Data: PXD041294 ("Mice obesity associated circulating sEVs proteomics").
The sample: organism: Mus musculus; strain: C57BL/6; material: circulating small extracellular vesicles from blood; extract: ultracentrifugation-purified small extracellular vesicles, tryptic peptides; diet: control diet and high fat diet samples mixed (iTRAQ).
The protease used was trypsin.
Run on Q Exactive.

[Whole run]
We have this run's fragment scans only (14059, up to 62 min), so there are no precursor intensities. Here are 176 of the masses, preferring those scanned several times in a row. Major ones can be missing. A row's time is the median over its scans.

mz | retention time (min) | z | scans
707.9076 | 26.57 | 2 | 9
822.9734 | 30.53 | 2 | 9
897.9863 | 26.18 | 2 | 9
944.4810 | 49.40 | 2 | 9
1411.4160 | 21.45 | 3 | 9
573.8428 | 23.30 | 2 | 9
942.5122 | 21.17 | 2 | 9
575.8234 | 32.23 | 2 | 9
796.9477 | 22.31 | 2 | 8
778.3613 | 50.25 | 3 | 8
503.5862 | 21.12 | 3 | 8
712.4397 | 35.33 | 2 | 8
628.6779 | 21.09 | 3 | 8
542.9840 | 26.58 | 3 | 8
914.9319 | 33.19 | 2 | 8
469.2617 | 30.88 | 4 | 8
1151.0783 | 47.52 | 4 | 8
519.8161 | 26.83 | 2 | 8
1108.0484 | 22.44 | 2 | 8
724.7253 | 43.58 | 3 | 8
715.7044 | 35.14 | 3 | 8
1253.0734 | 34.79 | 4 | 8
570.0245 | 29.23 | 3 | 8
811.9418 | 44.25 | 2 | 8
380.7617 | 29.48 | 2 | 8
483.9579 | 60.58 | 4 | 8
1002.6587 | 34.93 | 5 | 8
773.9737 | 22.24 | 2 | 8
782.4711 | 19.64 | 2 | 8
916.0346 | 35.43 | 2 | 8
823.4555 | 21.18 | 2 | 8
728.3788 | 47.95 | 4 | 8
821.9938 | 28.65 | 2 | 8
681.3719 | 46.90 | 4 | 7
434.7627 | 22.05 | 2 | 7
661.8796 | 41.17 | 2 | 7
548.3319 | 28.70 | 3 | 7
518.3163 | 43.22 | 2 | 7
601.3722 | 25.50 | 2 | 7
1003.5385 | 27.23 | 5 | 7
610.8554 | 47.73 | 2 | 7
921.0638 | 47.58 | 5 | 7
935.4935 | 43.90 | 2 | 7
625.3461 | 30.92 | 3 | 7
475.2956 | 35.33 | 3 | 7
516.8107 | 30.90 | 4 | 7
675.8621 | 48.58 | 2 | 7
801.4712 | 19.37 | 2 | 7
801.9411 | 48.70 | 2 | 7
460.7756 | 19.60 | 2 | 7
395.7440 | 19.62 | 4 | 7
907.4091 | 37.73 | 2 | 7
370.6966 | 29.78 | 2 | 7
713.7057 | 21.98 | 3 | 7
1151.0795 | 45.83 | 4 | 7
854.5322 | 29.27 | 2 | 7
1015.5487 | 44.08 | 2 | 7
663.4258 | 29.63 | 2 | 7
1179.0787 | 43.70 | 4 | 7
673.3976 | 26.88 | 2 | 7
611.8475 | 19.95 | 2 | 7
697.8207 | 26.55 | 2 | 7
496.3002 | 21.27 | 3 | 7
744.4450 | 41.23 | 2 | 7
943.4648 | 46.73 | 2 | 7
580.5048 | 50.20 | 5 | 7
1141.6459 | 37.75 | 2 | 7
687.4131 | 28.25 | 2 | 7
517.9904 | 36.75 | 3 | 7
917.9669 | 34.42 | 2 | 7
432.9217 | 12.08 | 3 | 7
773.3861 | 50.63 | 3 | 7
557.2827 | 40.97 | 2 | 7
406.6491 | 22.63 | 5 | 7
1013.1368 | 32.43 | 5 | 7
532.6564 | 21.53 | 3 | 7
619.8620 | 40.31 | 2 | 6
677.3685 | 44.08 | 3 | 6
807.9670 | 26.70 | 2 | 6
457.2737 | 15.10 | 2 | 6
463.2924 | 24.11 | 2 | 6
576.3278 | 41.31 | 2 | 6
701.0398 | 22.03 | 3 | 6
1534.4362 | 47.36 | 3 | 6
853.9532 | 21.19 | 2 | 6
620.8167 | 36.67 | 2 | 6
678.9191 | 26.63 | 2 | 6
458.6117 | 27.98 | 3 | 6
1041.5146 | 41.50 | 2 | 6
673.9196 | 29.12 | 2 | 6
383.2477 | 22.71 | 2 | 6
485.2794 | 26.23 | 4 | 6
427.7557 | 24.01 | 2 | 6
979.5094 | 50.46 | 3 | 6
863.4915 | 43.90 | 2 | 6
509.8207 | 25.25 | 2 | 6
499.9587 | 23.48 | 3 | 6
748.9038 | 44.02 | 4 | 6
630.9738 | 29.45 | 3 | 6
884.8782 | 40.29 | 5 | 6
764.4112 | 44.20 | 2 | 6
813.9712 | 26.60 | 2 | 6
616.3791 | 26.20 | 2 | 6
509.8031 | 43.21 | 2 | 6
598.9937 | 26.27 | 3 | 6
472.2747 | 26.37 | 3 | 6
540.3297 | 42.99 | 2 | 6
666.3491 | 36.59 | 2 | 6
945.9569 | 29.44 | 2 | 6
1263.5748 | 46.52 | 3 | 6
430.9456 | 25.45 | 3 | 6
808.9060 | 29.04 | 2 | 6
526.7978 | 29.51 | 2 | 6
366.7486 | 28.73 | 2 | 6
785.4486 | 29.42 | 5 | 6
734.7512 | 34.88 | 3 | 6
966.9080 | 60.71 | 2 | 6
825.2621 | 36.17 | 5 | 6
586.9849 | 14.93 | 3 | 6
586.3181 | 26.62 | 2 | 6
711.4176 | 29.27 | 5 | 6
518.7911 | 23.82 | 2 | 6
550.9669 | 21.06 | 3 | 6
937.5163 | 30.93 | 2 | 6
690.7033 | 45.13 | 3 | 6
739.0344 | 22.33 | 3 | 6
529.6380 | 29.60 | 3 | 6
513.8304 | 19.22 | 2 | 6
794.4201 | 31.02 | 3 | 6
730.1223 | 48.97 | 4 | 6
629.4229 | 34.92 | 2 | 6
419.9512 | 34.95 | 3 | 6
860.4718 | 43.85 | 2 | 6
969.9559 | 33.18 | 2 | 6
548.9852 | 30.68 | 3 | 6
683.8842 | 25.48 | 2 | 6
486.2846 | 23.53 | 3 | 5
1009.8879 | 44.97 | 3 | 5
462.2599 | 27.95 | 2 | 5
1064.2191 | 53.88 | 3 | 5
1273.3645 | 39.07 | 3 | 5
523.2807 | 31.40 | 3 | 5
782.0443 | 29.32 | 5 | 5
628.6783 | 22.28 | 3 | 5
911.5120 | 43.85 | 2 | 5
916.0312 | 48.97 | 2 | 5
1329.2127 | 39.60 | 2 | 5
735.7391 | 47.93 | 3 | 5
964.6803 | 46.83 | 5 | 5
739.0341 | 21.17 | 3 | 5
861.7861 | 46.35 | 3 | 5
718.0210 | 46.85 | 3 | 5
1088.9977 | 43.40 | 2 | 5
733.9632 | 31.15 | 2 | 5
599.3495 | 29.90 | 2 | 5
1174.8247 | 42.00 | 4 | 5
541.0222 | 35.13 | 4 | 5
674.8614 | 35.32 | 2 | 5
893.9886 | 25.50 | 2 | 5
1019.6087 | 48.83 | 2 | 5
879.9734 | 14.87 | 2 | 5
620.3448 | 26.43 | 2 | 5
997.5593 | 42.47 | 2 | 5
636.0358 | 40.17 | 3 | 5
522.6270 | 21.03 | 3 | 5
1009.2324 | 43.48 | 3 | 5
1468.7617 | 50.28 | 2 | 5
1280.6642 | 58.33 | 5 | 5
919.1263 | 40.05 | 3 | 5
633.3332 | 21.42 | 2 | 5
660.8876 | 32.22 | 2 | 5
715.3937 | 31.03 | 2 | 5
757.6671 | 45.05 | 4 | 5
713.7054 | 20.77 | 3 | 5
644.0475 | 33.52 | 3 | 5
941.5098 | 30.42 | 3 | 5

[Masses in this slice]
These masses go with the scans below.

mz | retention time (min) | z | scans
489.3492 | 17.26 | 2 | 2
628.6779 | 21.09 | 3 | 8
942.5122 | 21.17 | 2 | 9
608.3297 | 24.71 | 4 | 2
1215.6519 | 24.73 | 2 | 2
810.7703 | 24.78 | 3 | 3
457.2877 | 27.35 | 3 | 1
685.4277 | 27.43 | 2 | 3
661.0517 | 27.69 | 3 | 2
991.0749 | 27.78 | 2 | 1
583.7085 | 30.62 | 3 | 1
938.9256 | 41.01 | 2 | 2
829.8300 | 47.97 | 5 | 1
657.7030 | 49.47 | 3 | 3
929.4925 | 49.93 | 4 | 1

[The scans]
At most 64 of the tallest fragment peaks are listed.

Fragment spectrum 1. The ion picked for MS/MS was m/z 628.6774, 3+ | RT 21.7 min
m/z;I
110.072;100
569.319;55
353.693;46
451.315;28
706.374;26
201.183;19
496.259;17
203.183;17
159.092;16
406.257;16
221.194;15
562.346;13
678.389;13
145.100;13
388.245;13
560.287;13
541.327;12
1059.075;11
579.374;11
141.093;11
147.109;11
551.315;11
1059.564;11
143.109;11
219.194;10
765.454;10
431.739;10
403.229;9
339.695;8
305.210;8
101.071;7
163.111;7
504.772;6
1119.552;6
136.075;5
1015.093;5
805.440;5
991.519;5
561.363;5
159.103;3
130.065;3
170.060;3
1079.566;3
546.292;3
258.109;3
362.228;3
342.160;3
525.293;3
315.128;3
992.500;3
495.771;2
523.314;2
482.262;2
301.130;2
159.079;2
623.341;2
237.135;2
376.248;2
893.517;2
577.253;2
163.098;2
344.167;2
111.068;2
Interpretation: (+304.21)-TYHVGEQWQK(+304.21) - 99%
Identified fragments:
imm(H)	110.072
b2	569.319
b3++	353.693
y1	451.315
b3	706.374
b6++	496.259
imm(W)	159.092
b1	406.257
y2-NH3	562.346
a3	678.389
b7++	560.287
a2	541.327
y2	579.374
b2-H2O	551.315
y3	765.454
b5++	431.739
b4++	403.229
cleaved tag	305.210
imm(Q)	101.071
b7	1119.552
imm(Y)	136.075
b4	805.440
b6	991.519
y2-H2O	561.363
y6	1079.566
int(EQ)	258.109
int(GEQ)	315.128
int(YH)	301.130
int(HV)	237.135
y4	893.517

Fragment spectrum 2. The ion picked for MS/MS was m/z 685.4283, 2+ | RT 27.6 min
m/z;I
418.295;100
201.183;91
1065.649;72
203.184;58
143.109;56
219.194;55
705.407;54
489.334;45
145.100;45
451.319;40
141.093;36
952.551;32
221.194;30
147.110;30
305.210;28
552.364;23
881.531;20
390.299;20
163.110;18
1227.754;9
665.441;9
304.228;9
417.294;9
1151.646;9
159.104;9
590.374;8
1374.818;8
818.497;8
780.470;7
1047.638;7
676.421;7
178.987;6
Interpretation: (+304.21)-LATDLTK(+304.21) - 99%
Identified fragments:
b1	418.295
b4	705.407
b2	489.334
y1	451.319
y6	952.551
cleaved tag	305.210
y2	552.364
y5	881.531
a1	390.299
y3	665.441
b3	590.374
b5	818.497
y4	780.470
precursor-H2O++	676.421

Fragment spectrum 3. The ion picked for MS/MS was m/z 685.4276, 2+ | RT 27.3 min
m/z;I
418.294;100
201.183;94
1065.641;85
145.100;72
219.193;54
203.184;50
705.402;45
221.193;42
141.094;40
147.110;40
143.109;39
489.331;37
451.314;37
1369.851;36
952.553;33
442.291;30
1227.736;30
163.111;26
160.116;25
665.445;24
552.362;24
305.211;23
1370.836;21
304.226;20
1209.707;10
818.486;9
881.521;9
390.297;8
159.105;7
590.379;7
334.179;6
Same precursor as scan 2 and at about the same time. The peaks in common include scan 2's b3, b4, b5, y1, y2, y3, y5 and y6.
Interpretation: (+304.21)-LATDLTK(+304.21) - 99%
Identified fragments:
b1	418.294
b4	705.402
b2	489.331
y1	451.314
y6	952.553
y3	665.445
y2	552.362
cleaved tag	305.211
b5	818.486
y5	881.521
a1	390.297
b3	590.379

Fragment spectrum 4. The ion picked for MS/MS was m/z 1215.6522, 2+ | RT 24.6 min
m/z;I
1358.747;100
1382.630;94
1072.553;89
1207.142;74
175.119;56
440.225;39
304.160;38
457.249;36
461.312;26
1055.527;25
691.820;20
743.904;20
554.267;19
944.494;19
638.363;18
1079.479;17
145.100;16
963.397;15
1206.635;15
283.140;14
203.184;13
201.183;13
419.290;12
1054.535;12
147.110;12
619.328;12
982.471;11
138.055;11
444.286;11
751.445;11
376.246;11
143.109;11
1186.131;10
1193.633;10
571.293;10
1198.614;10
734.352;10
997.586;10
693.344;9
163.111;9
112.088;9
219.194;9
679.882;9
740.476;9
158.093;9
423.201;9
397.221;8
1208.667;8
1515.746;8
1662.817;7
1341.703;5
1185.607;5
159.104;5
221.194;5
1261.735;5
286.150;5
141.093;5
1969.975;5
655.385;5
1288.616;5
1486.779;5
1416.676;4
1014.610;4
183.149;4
Interpretation: (+304.21)-RGHIFVQTDQPIYNPGQR - 99%
Identified fragments:
b9	1358.747
y9	1072.553
precursor-NH3++	1207.142
y1	175.119
y4-NH3	440.225
y4	457.249
b1	461.312
y9-NH3	1055.527
b10++	743.904
y5-NH3	554.267
y8	944.494
b3-NH3	638.363
precursor-H2O++	1206.635
int(PGQ)	283.140
b4-NH3	751.445
y5	571.293
y6	734.352
b6-NH3	997.586
imm(R-NH3)	112.088
b9++	679.882
y1-NH3	158.093
y13	1515.746
y14	1662.817
b9-NH3	1341.703
y2-NH3	286.150
y17	1969.975
b3	655.385
y11	1288.616
b10	1486.779
y12	1416.676
b6	1014.610

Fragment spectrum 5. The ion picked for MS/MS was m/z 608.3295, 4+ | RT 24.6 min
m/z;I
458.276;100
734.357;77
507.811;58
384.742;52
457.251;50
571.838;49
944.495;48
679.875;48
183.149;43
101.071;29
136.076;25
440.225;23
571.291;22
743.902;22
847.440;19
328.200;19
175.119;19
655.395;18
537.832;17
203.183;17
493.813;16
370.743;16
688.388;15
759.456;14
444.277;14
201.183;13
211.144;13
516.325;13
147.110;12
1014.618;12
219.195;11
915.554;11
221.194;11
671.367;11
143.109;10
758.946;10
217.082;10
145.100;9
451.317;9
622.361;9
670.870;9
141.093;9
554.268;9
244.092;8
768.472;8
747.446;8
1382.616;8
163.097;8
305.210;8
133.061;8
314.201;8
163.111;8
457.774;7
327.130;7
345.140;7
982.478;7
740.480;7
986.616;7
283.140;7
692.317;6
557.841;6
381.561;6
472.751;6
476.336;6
The same neutral mass as scan 4, at another charge and at about the same time. Recurring here: scan 4's b6, b9++, b10++, y1, y4, y5, y6 and y8.
Interpretation: (+304.21)-RGHIFVQTDQPIYNPGQR - 99%
Identified fragments:
b5++	458.276
y6	734.357
b6++	507.811
b4++	384.742
y4	457.251
b7++	571.838
y8	944.495
b9++	679.875
int(PI-CO)	183.149
imm(Q)	101.071
imm(Y)	136.076
y4-NH3	440.225
y5	571.291
b10++	743.902
y7	847.440
b3++	328.200
y1	175.119
b3	655.395
int(PI)	211.144
b6	1014.618
b5	915.554
b9-NH3++	671.367
int(TD)	217.082
b8++	622.361
b9-H2O++	670.870
y5-NH3	554.268
int(DQ)	244.092
b4	768.472
cleaved tag	305.210
int(QTD-H2O)	327.130
int(QTD)	345.140
a4	740.480
a6	986.616
int(PGQ)	283.140
b7+++	381.561
y8++	472.751

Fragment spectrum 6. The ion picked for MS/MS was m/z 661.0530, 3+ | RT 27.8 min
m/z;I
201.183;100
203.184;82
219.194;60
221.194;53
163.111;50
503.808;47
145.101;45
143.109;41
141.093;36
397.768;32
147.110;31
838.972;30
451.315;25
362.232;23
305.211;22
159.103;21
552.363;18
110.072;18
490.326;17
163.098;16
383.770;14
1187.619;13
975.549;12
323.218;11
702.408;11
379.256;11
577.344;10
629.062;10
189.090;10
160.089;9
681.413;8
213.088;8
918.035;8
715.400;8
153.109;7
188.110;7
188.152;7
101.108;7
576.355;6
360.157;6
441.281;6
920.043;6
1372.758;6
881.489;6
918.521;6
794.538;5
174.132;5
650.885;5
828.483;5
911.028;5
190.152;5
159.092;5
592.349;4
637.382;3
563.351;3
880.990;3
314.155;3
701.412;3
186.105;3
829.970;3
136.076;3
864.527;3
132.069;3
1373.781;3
Interpretation: (+304.21)-GK(+304.21)PDFFETK(+304.21) - 99%
Identified fragments:
b4++	503.808
b2++	397.768
y1	451.315
b1	362.232
cleaved tag	305.211
y2	552.363
y7	1187.619
y5	975.549
b5++	577.344
y3	681.413
b7++	715.400
int(PDF)	360.157
b2	794.538
b6++	650.885
y4	828.483

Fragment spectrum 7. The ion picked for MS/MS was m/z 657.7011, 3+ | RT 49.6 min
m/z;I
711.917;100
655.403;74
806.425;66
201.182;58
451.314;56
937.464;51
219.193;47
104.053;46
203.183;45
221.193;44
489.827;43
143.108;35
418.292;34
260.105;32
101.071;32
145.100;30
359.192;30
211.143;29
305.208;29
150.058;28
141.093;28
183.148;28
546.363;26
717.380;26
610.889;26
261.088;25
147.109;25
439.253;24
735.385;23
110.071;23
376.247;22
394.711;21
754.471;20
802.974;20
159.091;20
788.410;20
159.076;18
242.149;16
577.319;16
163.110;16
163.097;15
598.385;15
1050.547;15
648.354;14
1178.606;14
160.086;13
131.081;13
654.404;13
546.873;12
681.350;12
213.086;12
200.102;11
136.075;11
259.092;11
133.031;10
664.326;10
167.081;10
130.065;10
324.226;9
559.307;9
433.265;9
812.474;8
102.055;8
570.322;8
Interpretation: (+304.21)-IQK(+304.21)LESDISAQM - 99%
Identified fragments:
b7++	711.917
imm(M)	104.053
b3++	489.827
b1	418.292
y2-H2O	260.105
imm(Q)	101.071
cleaved tag	305.208
y1	150.058
b4++	546.363
b5++	610.889
y2-NH3	261.088
b9-H2O++	802.974
b6++	654.404
imm(E)	102.055

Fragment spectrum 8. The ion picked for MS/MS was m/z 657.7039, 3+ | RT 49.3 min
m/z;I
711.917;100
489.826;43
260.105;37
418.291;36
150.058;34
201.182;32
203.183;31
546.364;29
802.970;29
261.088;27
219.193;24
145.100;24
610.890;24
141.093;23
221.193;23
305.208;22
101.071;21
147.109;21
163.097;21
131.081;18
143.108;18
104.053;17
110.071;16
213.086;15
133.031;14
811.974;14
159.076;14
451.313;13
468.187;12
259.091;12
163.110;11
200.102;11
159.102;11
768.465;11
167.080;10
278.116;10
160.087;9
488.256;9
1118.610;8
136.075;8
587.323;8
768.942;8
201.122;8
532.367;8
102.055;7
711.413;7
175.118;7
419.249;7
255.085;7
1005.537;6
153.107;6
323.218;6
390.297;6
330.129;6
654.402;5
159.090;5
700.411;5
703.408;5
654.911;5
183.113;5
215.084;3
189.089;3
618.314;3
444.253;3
The same precursor as scan 7 and at about the same time. Shared peaks include that scan's b1, b3++, b5++, b6++, b7++ and y1.
Interpretation: (+304.21)-IQK(+304.21)LESDISAQM - 99%
Identified fragments:
b7++	711.917
b3++	489.826
y2-H2O	260.105
b1	418.291
y1	150.058
b2	546.364
b9-H2O++	802.970
y2-NH3	261.088
b5++	610.890
cleaved tag	305.208
imm(Q)	101.071
imm(M)	104.053
b9++	811.974
b8++	768.465
y2	278.116
imm(E)	102.055
a1	390.297
b6++	654.402
b7-NH3++	703.408

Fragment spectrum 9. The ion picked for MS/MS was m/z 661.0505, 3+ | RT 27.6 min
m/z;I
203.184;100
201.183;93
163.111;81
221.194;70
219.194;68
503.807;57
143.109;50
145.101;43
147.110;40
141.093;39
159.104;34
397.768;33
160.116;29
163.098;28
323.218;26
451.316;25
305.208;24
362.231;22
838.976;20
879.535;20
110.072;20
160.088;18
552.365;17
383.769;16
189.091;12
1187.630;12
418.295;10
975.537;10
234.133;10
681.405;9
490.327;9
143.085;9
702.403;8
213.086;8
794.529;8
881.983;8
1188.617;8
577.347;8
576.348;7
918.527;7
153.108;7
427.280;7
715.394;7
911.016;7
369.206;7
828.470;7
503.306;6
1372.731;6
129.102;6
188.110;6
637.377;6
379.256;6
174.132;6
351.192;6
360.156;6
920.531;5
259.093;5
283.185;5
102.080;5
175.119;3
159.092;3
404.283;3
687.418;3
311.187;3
The same precursor as scan 6 and at about the same time. Recurring here: that scan's b5++, b7++, y1, y2, y3, y4, y5 and y7.
Interpretation: (+304.21)-GK(+304.21)PDFFETK(+304.21) - 99%
Identified fragments:
b4++	503.807
b2++	397.768
y1	451.316
cleaved tag	305.208
b1	362.231
y2	552.365
y7	1187.630
y5	975.537
y3	681.405
b2	794.529
b5++	577.347
b7++	715.394
y4	828.470

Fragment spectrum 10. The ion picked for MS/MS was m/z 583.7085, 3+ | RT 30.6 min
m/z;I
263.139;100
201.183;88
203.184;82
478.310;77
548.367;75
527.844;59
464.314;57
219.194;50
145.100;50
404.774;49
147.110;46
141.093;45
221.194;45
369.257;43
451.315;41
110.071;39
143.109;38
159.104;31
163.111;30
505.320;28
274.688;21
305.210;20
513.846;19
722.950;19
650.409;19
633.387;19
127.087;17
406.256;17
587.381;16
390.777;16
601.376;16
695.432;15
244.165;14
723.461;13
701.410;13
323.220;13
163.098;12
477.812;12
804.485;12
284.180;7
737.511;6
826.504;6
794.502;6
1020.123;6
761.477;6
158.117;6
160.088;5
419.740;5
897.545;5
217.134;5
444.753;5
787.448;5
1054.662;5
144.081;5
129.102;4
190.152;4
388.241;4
Interpretation: (+304.21)-K(+304.21)AFVFPK(+304.21) - 99%
Identified fragments:
b3++	478.310
y2	548.367
b4++	527.844
b2++	404.774
b1++	369.257
y1	451.315
y2++	274.688
cleaved tag	305.210
b5++	601.376
y3	695.432
b1	737.511
y4	794.502

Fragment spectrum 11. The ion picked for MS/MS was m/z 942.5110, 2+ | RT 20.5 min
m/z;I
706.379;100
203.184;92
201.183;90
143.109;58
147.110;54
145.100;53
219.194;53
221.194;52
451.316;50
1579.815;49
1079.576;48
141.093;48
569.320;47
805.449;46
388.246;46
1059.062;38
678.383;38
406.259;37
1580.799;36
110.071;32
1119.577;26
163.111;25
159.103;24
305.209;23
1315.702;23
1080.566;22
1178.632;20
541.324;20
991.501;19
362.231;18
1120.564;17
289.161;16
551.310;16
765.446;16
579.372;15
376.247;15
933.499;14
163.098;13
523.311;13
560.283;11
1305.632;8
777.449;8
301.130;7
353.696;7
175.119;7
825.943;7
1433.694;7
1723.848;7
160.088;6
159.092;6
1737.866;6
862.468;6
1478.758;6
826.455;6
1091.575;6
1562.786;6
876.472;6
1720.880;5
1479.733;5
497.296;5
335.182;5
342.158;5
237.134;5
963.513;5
The same neutral mass as scan 1, in a different charge state. The peaks in common include that scan's b4, b6, b7, b7++, y1, y2, y3 and y6.
Interpretation: (+304.21)-TYHVGEQWQK(+304.21) - 99%
Identified fragments:
b3	706.379
y1	451.316
y6	1079.576
b2	569.320
b4	805.449
a3	678.383
b1	406.259
imm(H)	110.071
b7	1119.577
cleaved tag	305.209
y8	1315.702
y7	1178.632
a2	541.324
b6	991.501
b2-H2O	551.310
y3	765.446
y2	579.372
precursor-H2O++	933.499
b7++	560.283
b8	1305.632
a4	777.449
b9	1433.694
imm(W)	159.092
b5	862.468
y9	1478.758
a7	1091.575
y4-NH3	876.472
a6	963.513

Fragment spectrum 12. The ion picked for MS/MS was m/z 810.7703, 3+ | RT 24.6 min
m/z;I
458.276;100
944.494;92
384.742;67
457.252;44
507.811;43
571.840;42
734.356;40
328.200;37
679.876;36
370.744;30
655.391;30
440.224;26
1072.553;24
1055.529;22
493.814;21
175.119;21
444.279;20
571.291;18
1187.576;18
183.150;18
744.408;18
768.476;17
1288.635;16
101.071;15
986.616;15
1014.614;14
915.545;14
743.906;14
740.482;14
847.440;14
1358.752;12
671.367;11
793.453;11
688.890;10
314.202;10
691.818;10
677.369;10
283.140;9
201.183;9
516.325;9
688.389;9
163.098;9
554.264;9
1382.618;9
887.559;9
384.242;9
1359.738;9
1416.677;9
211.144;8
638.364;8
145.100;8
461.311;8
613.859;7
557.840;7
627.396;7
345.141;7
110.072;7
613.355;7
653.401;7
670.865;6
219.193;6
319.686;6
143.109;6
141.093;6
Same neutral mass as scan 5, at another charge and at about the same time. Shared peaks include scan 5's b9++, b10++, y1, y4, y5, y6, y7 and y8.
Interpretation: (+304.21)-RGHIFVQTDQPIYNPGQR - 99%
Identified fragments:
b5++	458.276
y8	944.494
b4++	384.742
y4	457.252
b6++	507.811
b7++	571.840
y6	734.356
b3++	328.200
b9++	679.876
b3	655.391
y4-NH3	440.224
y9	1072.553
y9-NH3	1055.529
y1	175.119
y5	571.291
y10	1187.576
int(PI-CO)	183.150
b10++ isotope	744.408
b4	768.476
y11	1288.635
imm(Q)	101.071
a6	986.616
b6	1014.614
b5	915.545
b10++	743.906
a4	740.482
y7	847.440
b9	1358.752
b9-NH3++	671.367
int(PGQ)	283.140
y5-NH3	554.264
y12	1416.677
int(PI)	211.144
b3-NH3	638.364
b1	461.311
b8-H2O++ isotope	613.859
a3	627.396
int(QTD)	345.141
imm(H)	110.072
b8-H2O++	613.355
b9-H2O++	670.865
b3-NH3++	319.686

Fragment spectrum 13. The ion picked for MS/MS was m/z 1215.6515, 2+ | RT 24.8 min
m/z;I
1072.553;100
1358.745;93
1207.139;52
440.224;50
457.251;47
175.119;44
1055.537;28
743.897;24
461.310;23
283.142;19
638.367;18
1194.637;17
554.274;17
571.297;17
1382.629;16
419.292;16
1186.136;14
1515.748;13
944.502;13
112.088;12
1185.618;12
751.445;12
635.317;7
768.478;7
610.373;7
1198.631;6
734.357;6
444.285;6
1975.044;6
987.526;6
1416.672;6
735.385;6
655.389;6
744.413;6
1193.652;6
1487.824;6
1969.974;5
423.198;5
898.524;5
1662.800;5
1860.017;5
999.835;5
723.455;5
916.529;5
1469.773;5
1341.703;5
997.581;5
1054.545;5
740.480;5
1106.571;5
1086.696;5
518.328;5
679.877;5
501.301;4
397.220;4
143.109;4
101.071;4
Same neutral mass as scan 5, in a different charge state and at about the same time. Recurring here: that scan's b4, b9++, b10++, y1, y4, y5, y6 and y8.
Interpretation: (+304.21)-RGHIFVQTDQPIYNPGQR - 99%
Identified fragments:
y9	1072.553
b9	1358.745
precursor-NH3++	1207.139
y4-NH3	440.224
y4	457.251
y1	175.119
y9-NH3	1055.537
b10++	743.897
b1	461.310
int(PGQ)	283.142
b3-NH3	638.367
y5-NH3	554.274
y5	571.297
y13	1515.748
y8	944.502
imm(R-NH3)	112.088
b4-NH3	751.445
b4	768.478
y6	734.357
b14++	987.526
y12	1416.672
b10-NH3++	735.385
b3	655.389
y17	1969.974
b5-NH3	898.524
y14	1662.800
b13	1860.017
b10-NH3	1469.773
b9-NH3	1341.703
b6-NH3	997.581
a4	740.480
b2	518.328
b9++	679.877
b2-NH3	501.301
imm(Q)	101.071

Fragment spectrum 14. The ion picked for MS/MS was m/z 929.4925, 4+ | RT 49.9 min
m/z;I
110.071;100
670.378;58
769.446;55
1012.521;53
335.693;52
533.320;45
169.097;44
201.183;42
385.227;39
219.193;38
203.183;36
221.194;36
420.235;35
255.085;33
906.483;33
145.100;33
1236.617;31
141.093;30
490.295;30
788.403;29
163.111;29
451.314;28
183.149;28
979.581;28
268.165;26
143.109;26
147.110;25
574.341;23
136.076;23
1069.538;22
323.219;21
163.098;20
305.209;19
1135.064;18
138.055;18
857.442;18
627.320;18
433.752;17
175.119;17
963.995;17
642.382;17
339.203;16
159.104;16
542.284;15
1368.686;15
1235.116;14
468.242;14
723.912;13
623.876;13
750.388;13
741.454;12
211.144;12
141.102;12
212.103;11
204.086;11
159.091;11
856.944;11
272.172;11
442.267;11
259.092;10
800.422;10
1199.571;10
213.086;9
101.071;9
Interpretation: (+304.21)-DLHVPIPAVAEMNPN(+0.98)VNVFVPPRDGFSGPAPR - 90%; or (+304.21)-DLHVPIPAVAEMNPNVN(+0.98)VFVPPRDGFSGPAPR - 5%
Too few site-determining ions to place the modification firmly.
Identified fragments under the best match:
imm(H)	110.071
b3	670.378
b4	769.446
y19++	1012.521
b3++	335.693
b2	533.320
int(PA)	169.097
b4++	385.227
b1	420.235
y17++	906.483
y12-NH3	1236.617
b6++	490.295
y8	788.403
int(PI-CO)	183.149
b6	979.581
int(PAV)	268.165
b8++	574.341
y20++	1069.538
cleaved tag	305.209
y21++	1135.064
y16++ isotope	857.442
y12++	627.320
b5++	433.752
y1	175.119
y18++	963.995
a3	642.382
int(PAVA)	339.203
y26++	1368.686
y23++	1235.116
int(PAVAE)	468.242
b11++	723.912
b9++	623.876
y14++	750.388
a4	741.454
int(PI)	211.144
int(PA-CO)	141.102
int(NP)	212.103
y16++	856.944
y2	272.172
y22++	1199.571
int(PN(+0.98))	213.086

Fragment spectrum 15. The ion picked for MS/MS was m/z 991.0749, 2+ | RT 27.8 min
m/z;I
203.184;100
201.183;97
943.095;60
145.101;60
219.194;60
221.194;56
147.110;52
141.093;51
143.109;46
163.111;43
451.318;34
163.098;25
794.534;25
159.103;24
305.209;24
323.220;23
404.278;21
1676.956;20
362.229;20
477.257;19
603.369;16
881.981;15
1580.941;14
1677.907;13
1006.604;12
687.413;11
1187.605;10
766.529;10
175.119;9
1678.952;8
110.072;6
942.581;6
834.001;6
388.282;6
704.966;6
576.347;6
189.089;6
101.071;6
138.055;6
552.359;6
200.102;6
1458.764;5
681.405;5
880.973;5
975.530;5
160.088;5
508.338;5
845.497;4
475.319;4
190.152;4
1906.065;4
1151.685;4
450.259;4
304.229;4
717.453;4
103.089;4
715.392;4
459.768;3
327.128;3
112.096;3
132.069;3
Same neutral mass as scan 6, at another charge and at about the same time. Shared peaks include that scan's b1, b2, b7++, y1, y2, y3, y5 and y7.
Interpretation: (+304.21)-GK(+304.21)PDFFETK(+304.21) - 80%; or anything else - 20%
Identified fragments:
y1	451.318
b2	794.534
cleaved tag	305.209
b1	362.229
b4	1006.604
y7	1187.605
a2	766.529
y2	552.359
y3	681.405
y5	975.530
b7++	715.392

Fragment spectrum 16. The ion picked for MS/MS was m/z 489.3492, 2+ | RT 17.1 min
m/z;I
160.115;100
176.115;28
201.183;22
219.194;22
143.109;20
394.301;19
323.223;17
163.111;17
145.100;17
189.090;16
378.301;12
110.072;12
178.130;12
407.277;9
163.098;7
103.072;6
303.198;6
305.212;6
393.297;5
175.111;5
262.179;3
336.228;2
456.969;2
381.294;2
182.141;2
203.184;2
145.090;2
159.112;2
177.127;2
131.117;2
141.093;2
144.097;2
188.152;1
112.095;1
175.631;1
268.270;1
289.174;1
Interpretation: no confident match

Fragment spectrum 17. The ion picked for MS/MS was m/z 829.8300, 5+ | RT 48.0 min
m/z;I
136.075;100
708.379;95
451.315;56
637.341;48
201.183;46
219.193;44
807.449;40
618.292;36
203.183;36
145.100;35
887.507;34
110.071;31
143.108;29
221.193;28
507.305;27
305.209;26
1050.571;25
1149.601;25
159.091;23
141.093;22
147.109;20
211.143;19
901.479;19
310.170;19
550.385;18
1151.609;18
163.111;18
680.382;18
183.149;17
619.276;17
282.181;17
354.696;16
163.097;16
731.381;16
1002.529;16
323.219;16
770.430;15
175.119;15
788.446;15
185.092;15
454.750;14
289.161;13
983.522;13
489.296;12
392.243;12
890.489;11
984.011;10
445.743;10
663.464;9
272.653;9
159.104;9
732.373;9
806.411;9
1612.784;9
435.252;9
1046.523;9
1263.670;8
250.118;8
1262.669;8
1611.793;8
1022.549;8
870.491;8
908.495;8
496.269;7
Interpretation: (+304.21)-SSTGAVTTSNYAN(+0.98)WVQQK(+304.21)PDHLFTGLIGGTNNR selected as M+1 - 50%; or (+304.21)-SSTGAVTTSNYANWVQ(+0.98)QK(+304.21)PDHLFTGLIGGTNNR selected as M+1 - 10%; or (+304.21)-SSTGAVTTSN(+0.98)YAN(+0.98)WVQQK(+304.21)PDHLFTGLIGGTNNR - 10%; or (+304.21)-SSTGAVTTSNYANWVQEK(+304.21)PDHLFTGLIGGTNNR selected as M+1 - 5%; or anything else - 25%
Identified fragments under the best match:
imm(Y)	136.075
b5	708.379
b4	637.341
b6	807.449
y6	618.292
imm(H)	110.071
cleaved tag	305.209
y11	1149.601
imm(W)	159.091
y9	901.479
a5	680.382
y7	731.381
y10	1002.529
y1	175.119
y2	289.161
b1	392.243
b7-H2O	890.489
y15++	806.411
y12 isotope	1263.670
y12	1262.669
y16++	1022.549
b7	908.495

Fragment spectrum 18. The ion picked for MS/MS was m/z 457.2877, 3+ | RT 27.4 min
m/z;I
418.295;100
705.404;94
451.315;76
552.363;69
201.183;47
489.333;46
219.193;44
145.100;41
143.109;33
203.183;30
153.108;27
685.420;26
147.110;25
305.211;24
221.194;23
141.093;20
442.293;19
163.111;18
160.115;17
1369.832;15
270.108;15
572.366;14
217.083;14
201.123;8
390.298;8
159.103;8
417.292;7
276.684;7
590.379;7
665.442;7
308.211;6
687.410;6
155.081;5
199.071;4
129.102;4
The same neutral mass as scan 3, at another charge and at about the same time. Shared peaks include scan 3's b1, b2, b3, b4, y1, y2 and y3.
Interpretation: (+304.21)-LATDLTK(+304.21) - 99%
Identified fragments:
b1	418.295
b4	705.404
y1	451.315
y2	552.363
b2	489.333
cleaved tag	305.211
b3-H2O	572.366
int(TD)	217.083
a1	390.298
y2++	276.684
b3	590.379
y3	665.442
int(TD-H2O)	199.071

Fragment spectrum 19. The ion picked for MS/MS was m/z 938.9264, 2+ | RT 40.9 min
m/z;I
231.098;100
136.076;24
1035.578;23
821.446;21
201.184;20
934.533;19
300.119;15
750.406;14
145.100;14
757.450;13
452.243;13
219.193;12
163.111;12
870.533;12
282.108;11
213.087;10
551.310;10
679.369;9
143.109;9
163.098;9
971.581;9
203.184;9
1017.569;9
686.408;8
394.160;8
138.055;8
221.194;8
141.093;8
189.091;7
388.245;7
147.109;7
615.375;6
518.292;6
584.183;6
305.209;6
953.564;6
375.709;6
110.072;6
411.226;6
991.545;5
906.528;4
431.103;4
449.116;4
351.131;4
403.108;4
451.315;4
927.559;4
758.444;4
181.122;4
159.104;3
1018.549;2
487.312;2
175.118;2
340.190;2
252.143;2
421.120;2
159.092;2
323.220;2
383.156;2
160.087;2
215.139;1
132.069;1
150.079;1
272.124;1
Interpretation: [+304.2054]-M[+15.9949]VQAALTPDSC[+45.9877]YPD - 90%
Identified fragments:
y2	231.098
imm(Y)	136.076
b7	1035.578
b5	821.446
b6	934.533
int(PDS)	300.119
b4	750.406
b5-CH4SO	757.450
b1	452.243
b6-CH4SO	870.533
int(PDS-H2O)	282.108
y2-H2O	213.087
b2	551.310
b3	679.369
b7-CH4SO	971.581
b7-H2O	1017.569
b4-CH4SO	686.408
y3	394.160
b3-CH4SO	615.375
cleaved tag	305.209
int(PDSC[+45.9877])	449.116
b7-NH3	1018.549
int(LT)	215.139

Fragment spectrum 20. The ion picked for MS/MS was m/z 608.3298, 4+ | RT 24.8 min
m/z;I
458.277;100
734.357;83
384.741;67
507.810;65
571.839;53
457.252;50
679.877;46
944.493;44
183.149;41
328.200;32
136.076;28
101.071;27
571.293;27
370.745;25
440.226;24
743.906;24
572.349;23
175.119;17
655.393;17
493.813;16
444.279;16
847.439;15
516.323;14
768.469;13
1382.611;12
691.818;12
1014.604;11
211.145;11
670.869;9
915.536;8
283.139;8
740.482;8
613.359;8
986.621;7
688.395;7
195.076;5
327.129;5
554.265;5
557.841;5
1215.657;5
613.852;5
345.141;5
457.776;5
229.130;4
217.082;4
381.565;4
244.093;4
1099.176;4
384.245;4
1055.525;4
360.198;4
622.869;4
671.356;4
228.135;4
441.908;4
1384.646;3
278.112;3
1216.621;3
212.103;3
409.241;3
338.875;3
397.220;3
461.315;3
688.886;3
Same neutral mass as scan 4, at another charge and at about the same time. Recurring here: that scan's b6, b9++, b10++, y1, y4, y5, y6 and y8.
Interpretation: (+304.21)-RGHIFVQTDQPIYNPGQR - 99%
Identified fragments:
b5++	458.277
y6	734.357
b4++	384.741
b6++	507.810
b7++	571.839
y4	457.252
b9++	679.877
y8	944.493
int(PI-CO)	183.149
b3++	328.200
imm(Y)	136.076
imm(Q)	101.071
y5	571.293
y4-NH3	440.226
b10++	743.906
y1	175.119
b3	655.393
y7	847.439
b4	768.469
b6	1014.604
int(PI)	211.145
b9-H2O++	670.869
b5	915.536
int(PGQ)	283.139
a4	740.482
b8-H2O++	613.359
a6	986.621
int(QTD-H2O)	327.129
y5-NH3	554.265
b8-NH3++	613.852
int(QTD)	345.141
y4++	229.130
int(TD)	217.082
b7+++	381.565
int(DQ)	244.093
y9-NH3	1055.525
y3	360.198
b9-NH3++	671.356
int(VQ)	228.135
int(YN)	278.112
int(NP)	212.103
b6+++	338.875
b1	461.315

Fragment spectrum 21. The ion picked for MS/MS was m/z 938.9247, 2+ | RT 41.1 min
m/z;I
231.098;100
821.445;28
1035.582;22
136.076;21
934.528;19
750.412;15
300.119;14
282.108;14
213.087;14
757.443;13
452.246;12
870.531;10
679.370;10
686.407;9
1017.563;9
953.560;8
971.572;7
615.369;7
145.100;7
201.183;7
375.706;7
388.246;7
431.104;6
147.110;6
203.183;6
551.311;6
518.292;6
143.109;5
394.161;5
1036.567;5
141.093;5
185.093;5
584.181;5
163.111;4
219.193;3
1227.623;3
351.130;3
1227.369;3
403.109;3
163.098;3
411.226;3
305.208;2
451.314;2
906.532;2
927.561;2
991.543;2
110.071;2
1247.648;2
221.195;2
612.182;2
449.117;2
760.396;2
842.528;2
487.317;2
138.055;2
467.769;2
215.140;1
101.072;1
Same precursor as scan 19 and at about the same time. Recurring here: that scan's b2, b3, b4, b5, b6, b7, y2 and y3.
Interpretation: [+304.2054]-M[+15.9949]VQAALTPDSC[+45.9877]YPD - 90%
Identified fragments:
y2	231.098
b5	821.445
b7	1035.582
imm(Y)	136.076
b6	934.528
b4	750.412
int(PDS)	300.119
int(PDS-H2O)	282.108
y2-H2O	213.087
b5-CH4SO	757.443
b1	452.246
b6-CH4SO	870.531
b3	679.370
b4-CH4SO	686.407
b7-H2O	1017.563
b7-CH4SO	971.572
b3-CH4SO	615.369
b2	551.311
y3	394.161
a6	906.532
b9	1247.648
y5-H2O	612.182
int(PDSC[+45.9877])	449.117
b2-CH4SO	487.317
int(LT)	215.140
imm(Q)	101.072

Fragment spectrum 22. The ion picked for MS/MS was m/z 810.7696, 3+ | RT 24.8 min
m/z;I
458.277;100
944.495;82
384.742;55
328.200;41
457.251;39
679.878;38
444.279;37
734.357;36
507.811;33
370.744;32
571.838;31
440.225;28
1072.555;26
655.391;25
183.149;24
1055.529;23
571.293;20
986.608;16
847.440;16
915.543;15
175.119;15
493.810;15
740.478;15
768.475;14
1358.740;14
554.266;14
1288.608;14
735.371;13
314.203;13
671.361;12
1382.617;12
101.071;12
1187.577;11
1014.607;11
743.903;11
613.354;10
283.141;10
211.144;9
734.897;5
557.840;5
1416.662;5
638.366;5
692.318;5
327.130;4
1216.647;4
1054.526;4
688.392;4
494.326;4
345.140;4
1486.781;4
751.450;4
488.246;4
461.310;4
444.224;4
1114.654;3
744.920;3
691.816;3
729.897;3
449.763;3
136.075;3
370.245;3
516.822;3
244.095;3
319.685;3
Same neutral mass as scan 13, in a different charge state and at about the same time. The peaks in common include that scan's b10++, y1, y4, y5, y6, y8, y9 and y12.
Interpretation: (+304.21)-RGHIFVQTDQPIYNPGQR - 99%
Identified fragments:
b5++	458.277
y8	944.495
b4++	384.742
b3++	328.200
y4	457.251
b9++	679.878
y6	734.357
b6++	507.811
b7++	571.838
y4-NH3	440.225
y9	1072.555
b3	655.391
int(PI-CO)	183.149
y9-NH3	1055.529
y5	571.293
y7	847.440
b5	915.543
y1	175.119
a4	740.478
b4	768.475
b9	1358.740
y5-NH3	554.266
y11	1288.608
b9-NH3++	671.361
imm(Q)	101.071
y10	1187.577
b6	1014.607
b10++	743.903
b8-H2O++	613.354
int(PGQ)	283.141
int(PI)	211.144
b10-H2O++	734.897
y12	1416.662
b3-NH3	638.366
int(QTD-H2O)	327.130
int(QTD)	345.140
b10	1486.781
b4-NH3	751.450
int(PIYN)	488.246
b1	461.310
b5-NH3++	449.763
imm(Y)	136.075
b3-NH3++	319.685

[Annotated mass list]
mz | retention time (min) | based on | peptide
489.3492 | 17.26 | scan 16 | unknown
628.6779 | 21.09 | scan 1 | (+304.21)-TYHVGEQWQK(+304.21)
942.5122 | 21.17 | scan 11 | (+304.21)-TYHVGEQWQK(+304.21)
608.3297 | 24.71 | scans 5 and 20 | (+304.21)-RGHIFVQTDQPIYNPGQR
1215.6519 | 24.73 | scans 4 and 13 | (+304.21)-RGHIFVQTDQPIYNPGQR
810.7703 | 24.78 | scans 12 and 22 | (+304.21)-RGHIFVQTDQPIYNPGQR
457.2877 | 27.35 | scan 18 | (+304.21)-LATDLTK(+304.21)
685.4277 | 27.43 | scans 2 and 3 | (+304.21)-LATDLTK(+304.21)
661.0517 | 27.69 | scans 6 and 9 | (+304.21)-GK(+304.21)PDFFETK(+304.21)
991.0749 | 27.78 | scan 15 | (+304.21)-GK(+304.21)PDFFETK(+304.21) (uncertain)
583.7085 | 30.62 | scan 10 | (+304.21)-K(+304.21)AFVFPK(+304.21)
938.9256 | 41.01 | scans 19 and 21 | [+304.2054]-M[+15.9949]VQAALTPDSC[+45.9877]YPD
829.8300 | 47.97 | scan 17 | (+304.21)-SSTGAVTTSNYAN(+0.98)WVQQK(+304.21)PDHLFTGLIGGTNNR selected as M+1 (only a guess)
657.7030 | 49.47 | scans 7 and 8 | (+304.21)-IQK(+304.21)LESDISAQM
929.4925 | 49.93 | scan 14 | (+304.21)-DLHVPIPAVAEMNPN(+0.98)VNVFVPPRDGFSGPAPR (site uncertain)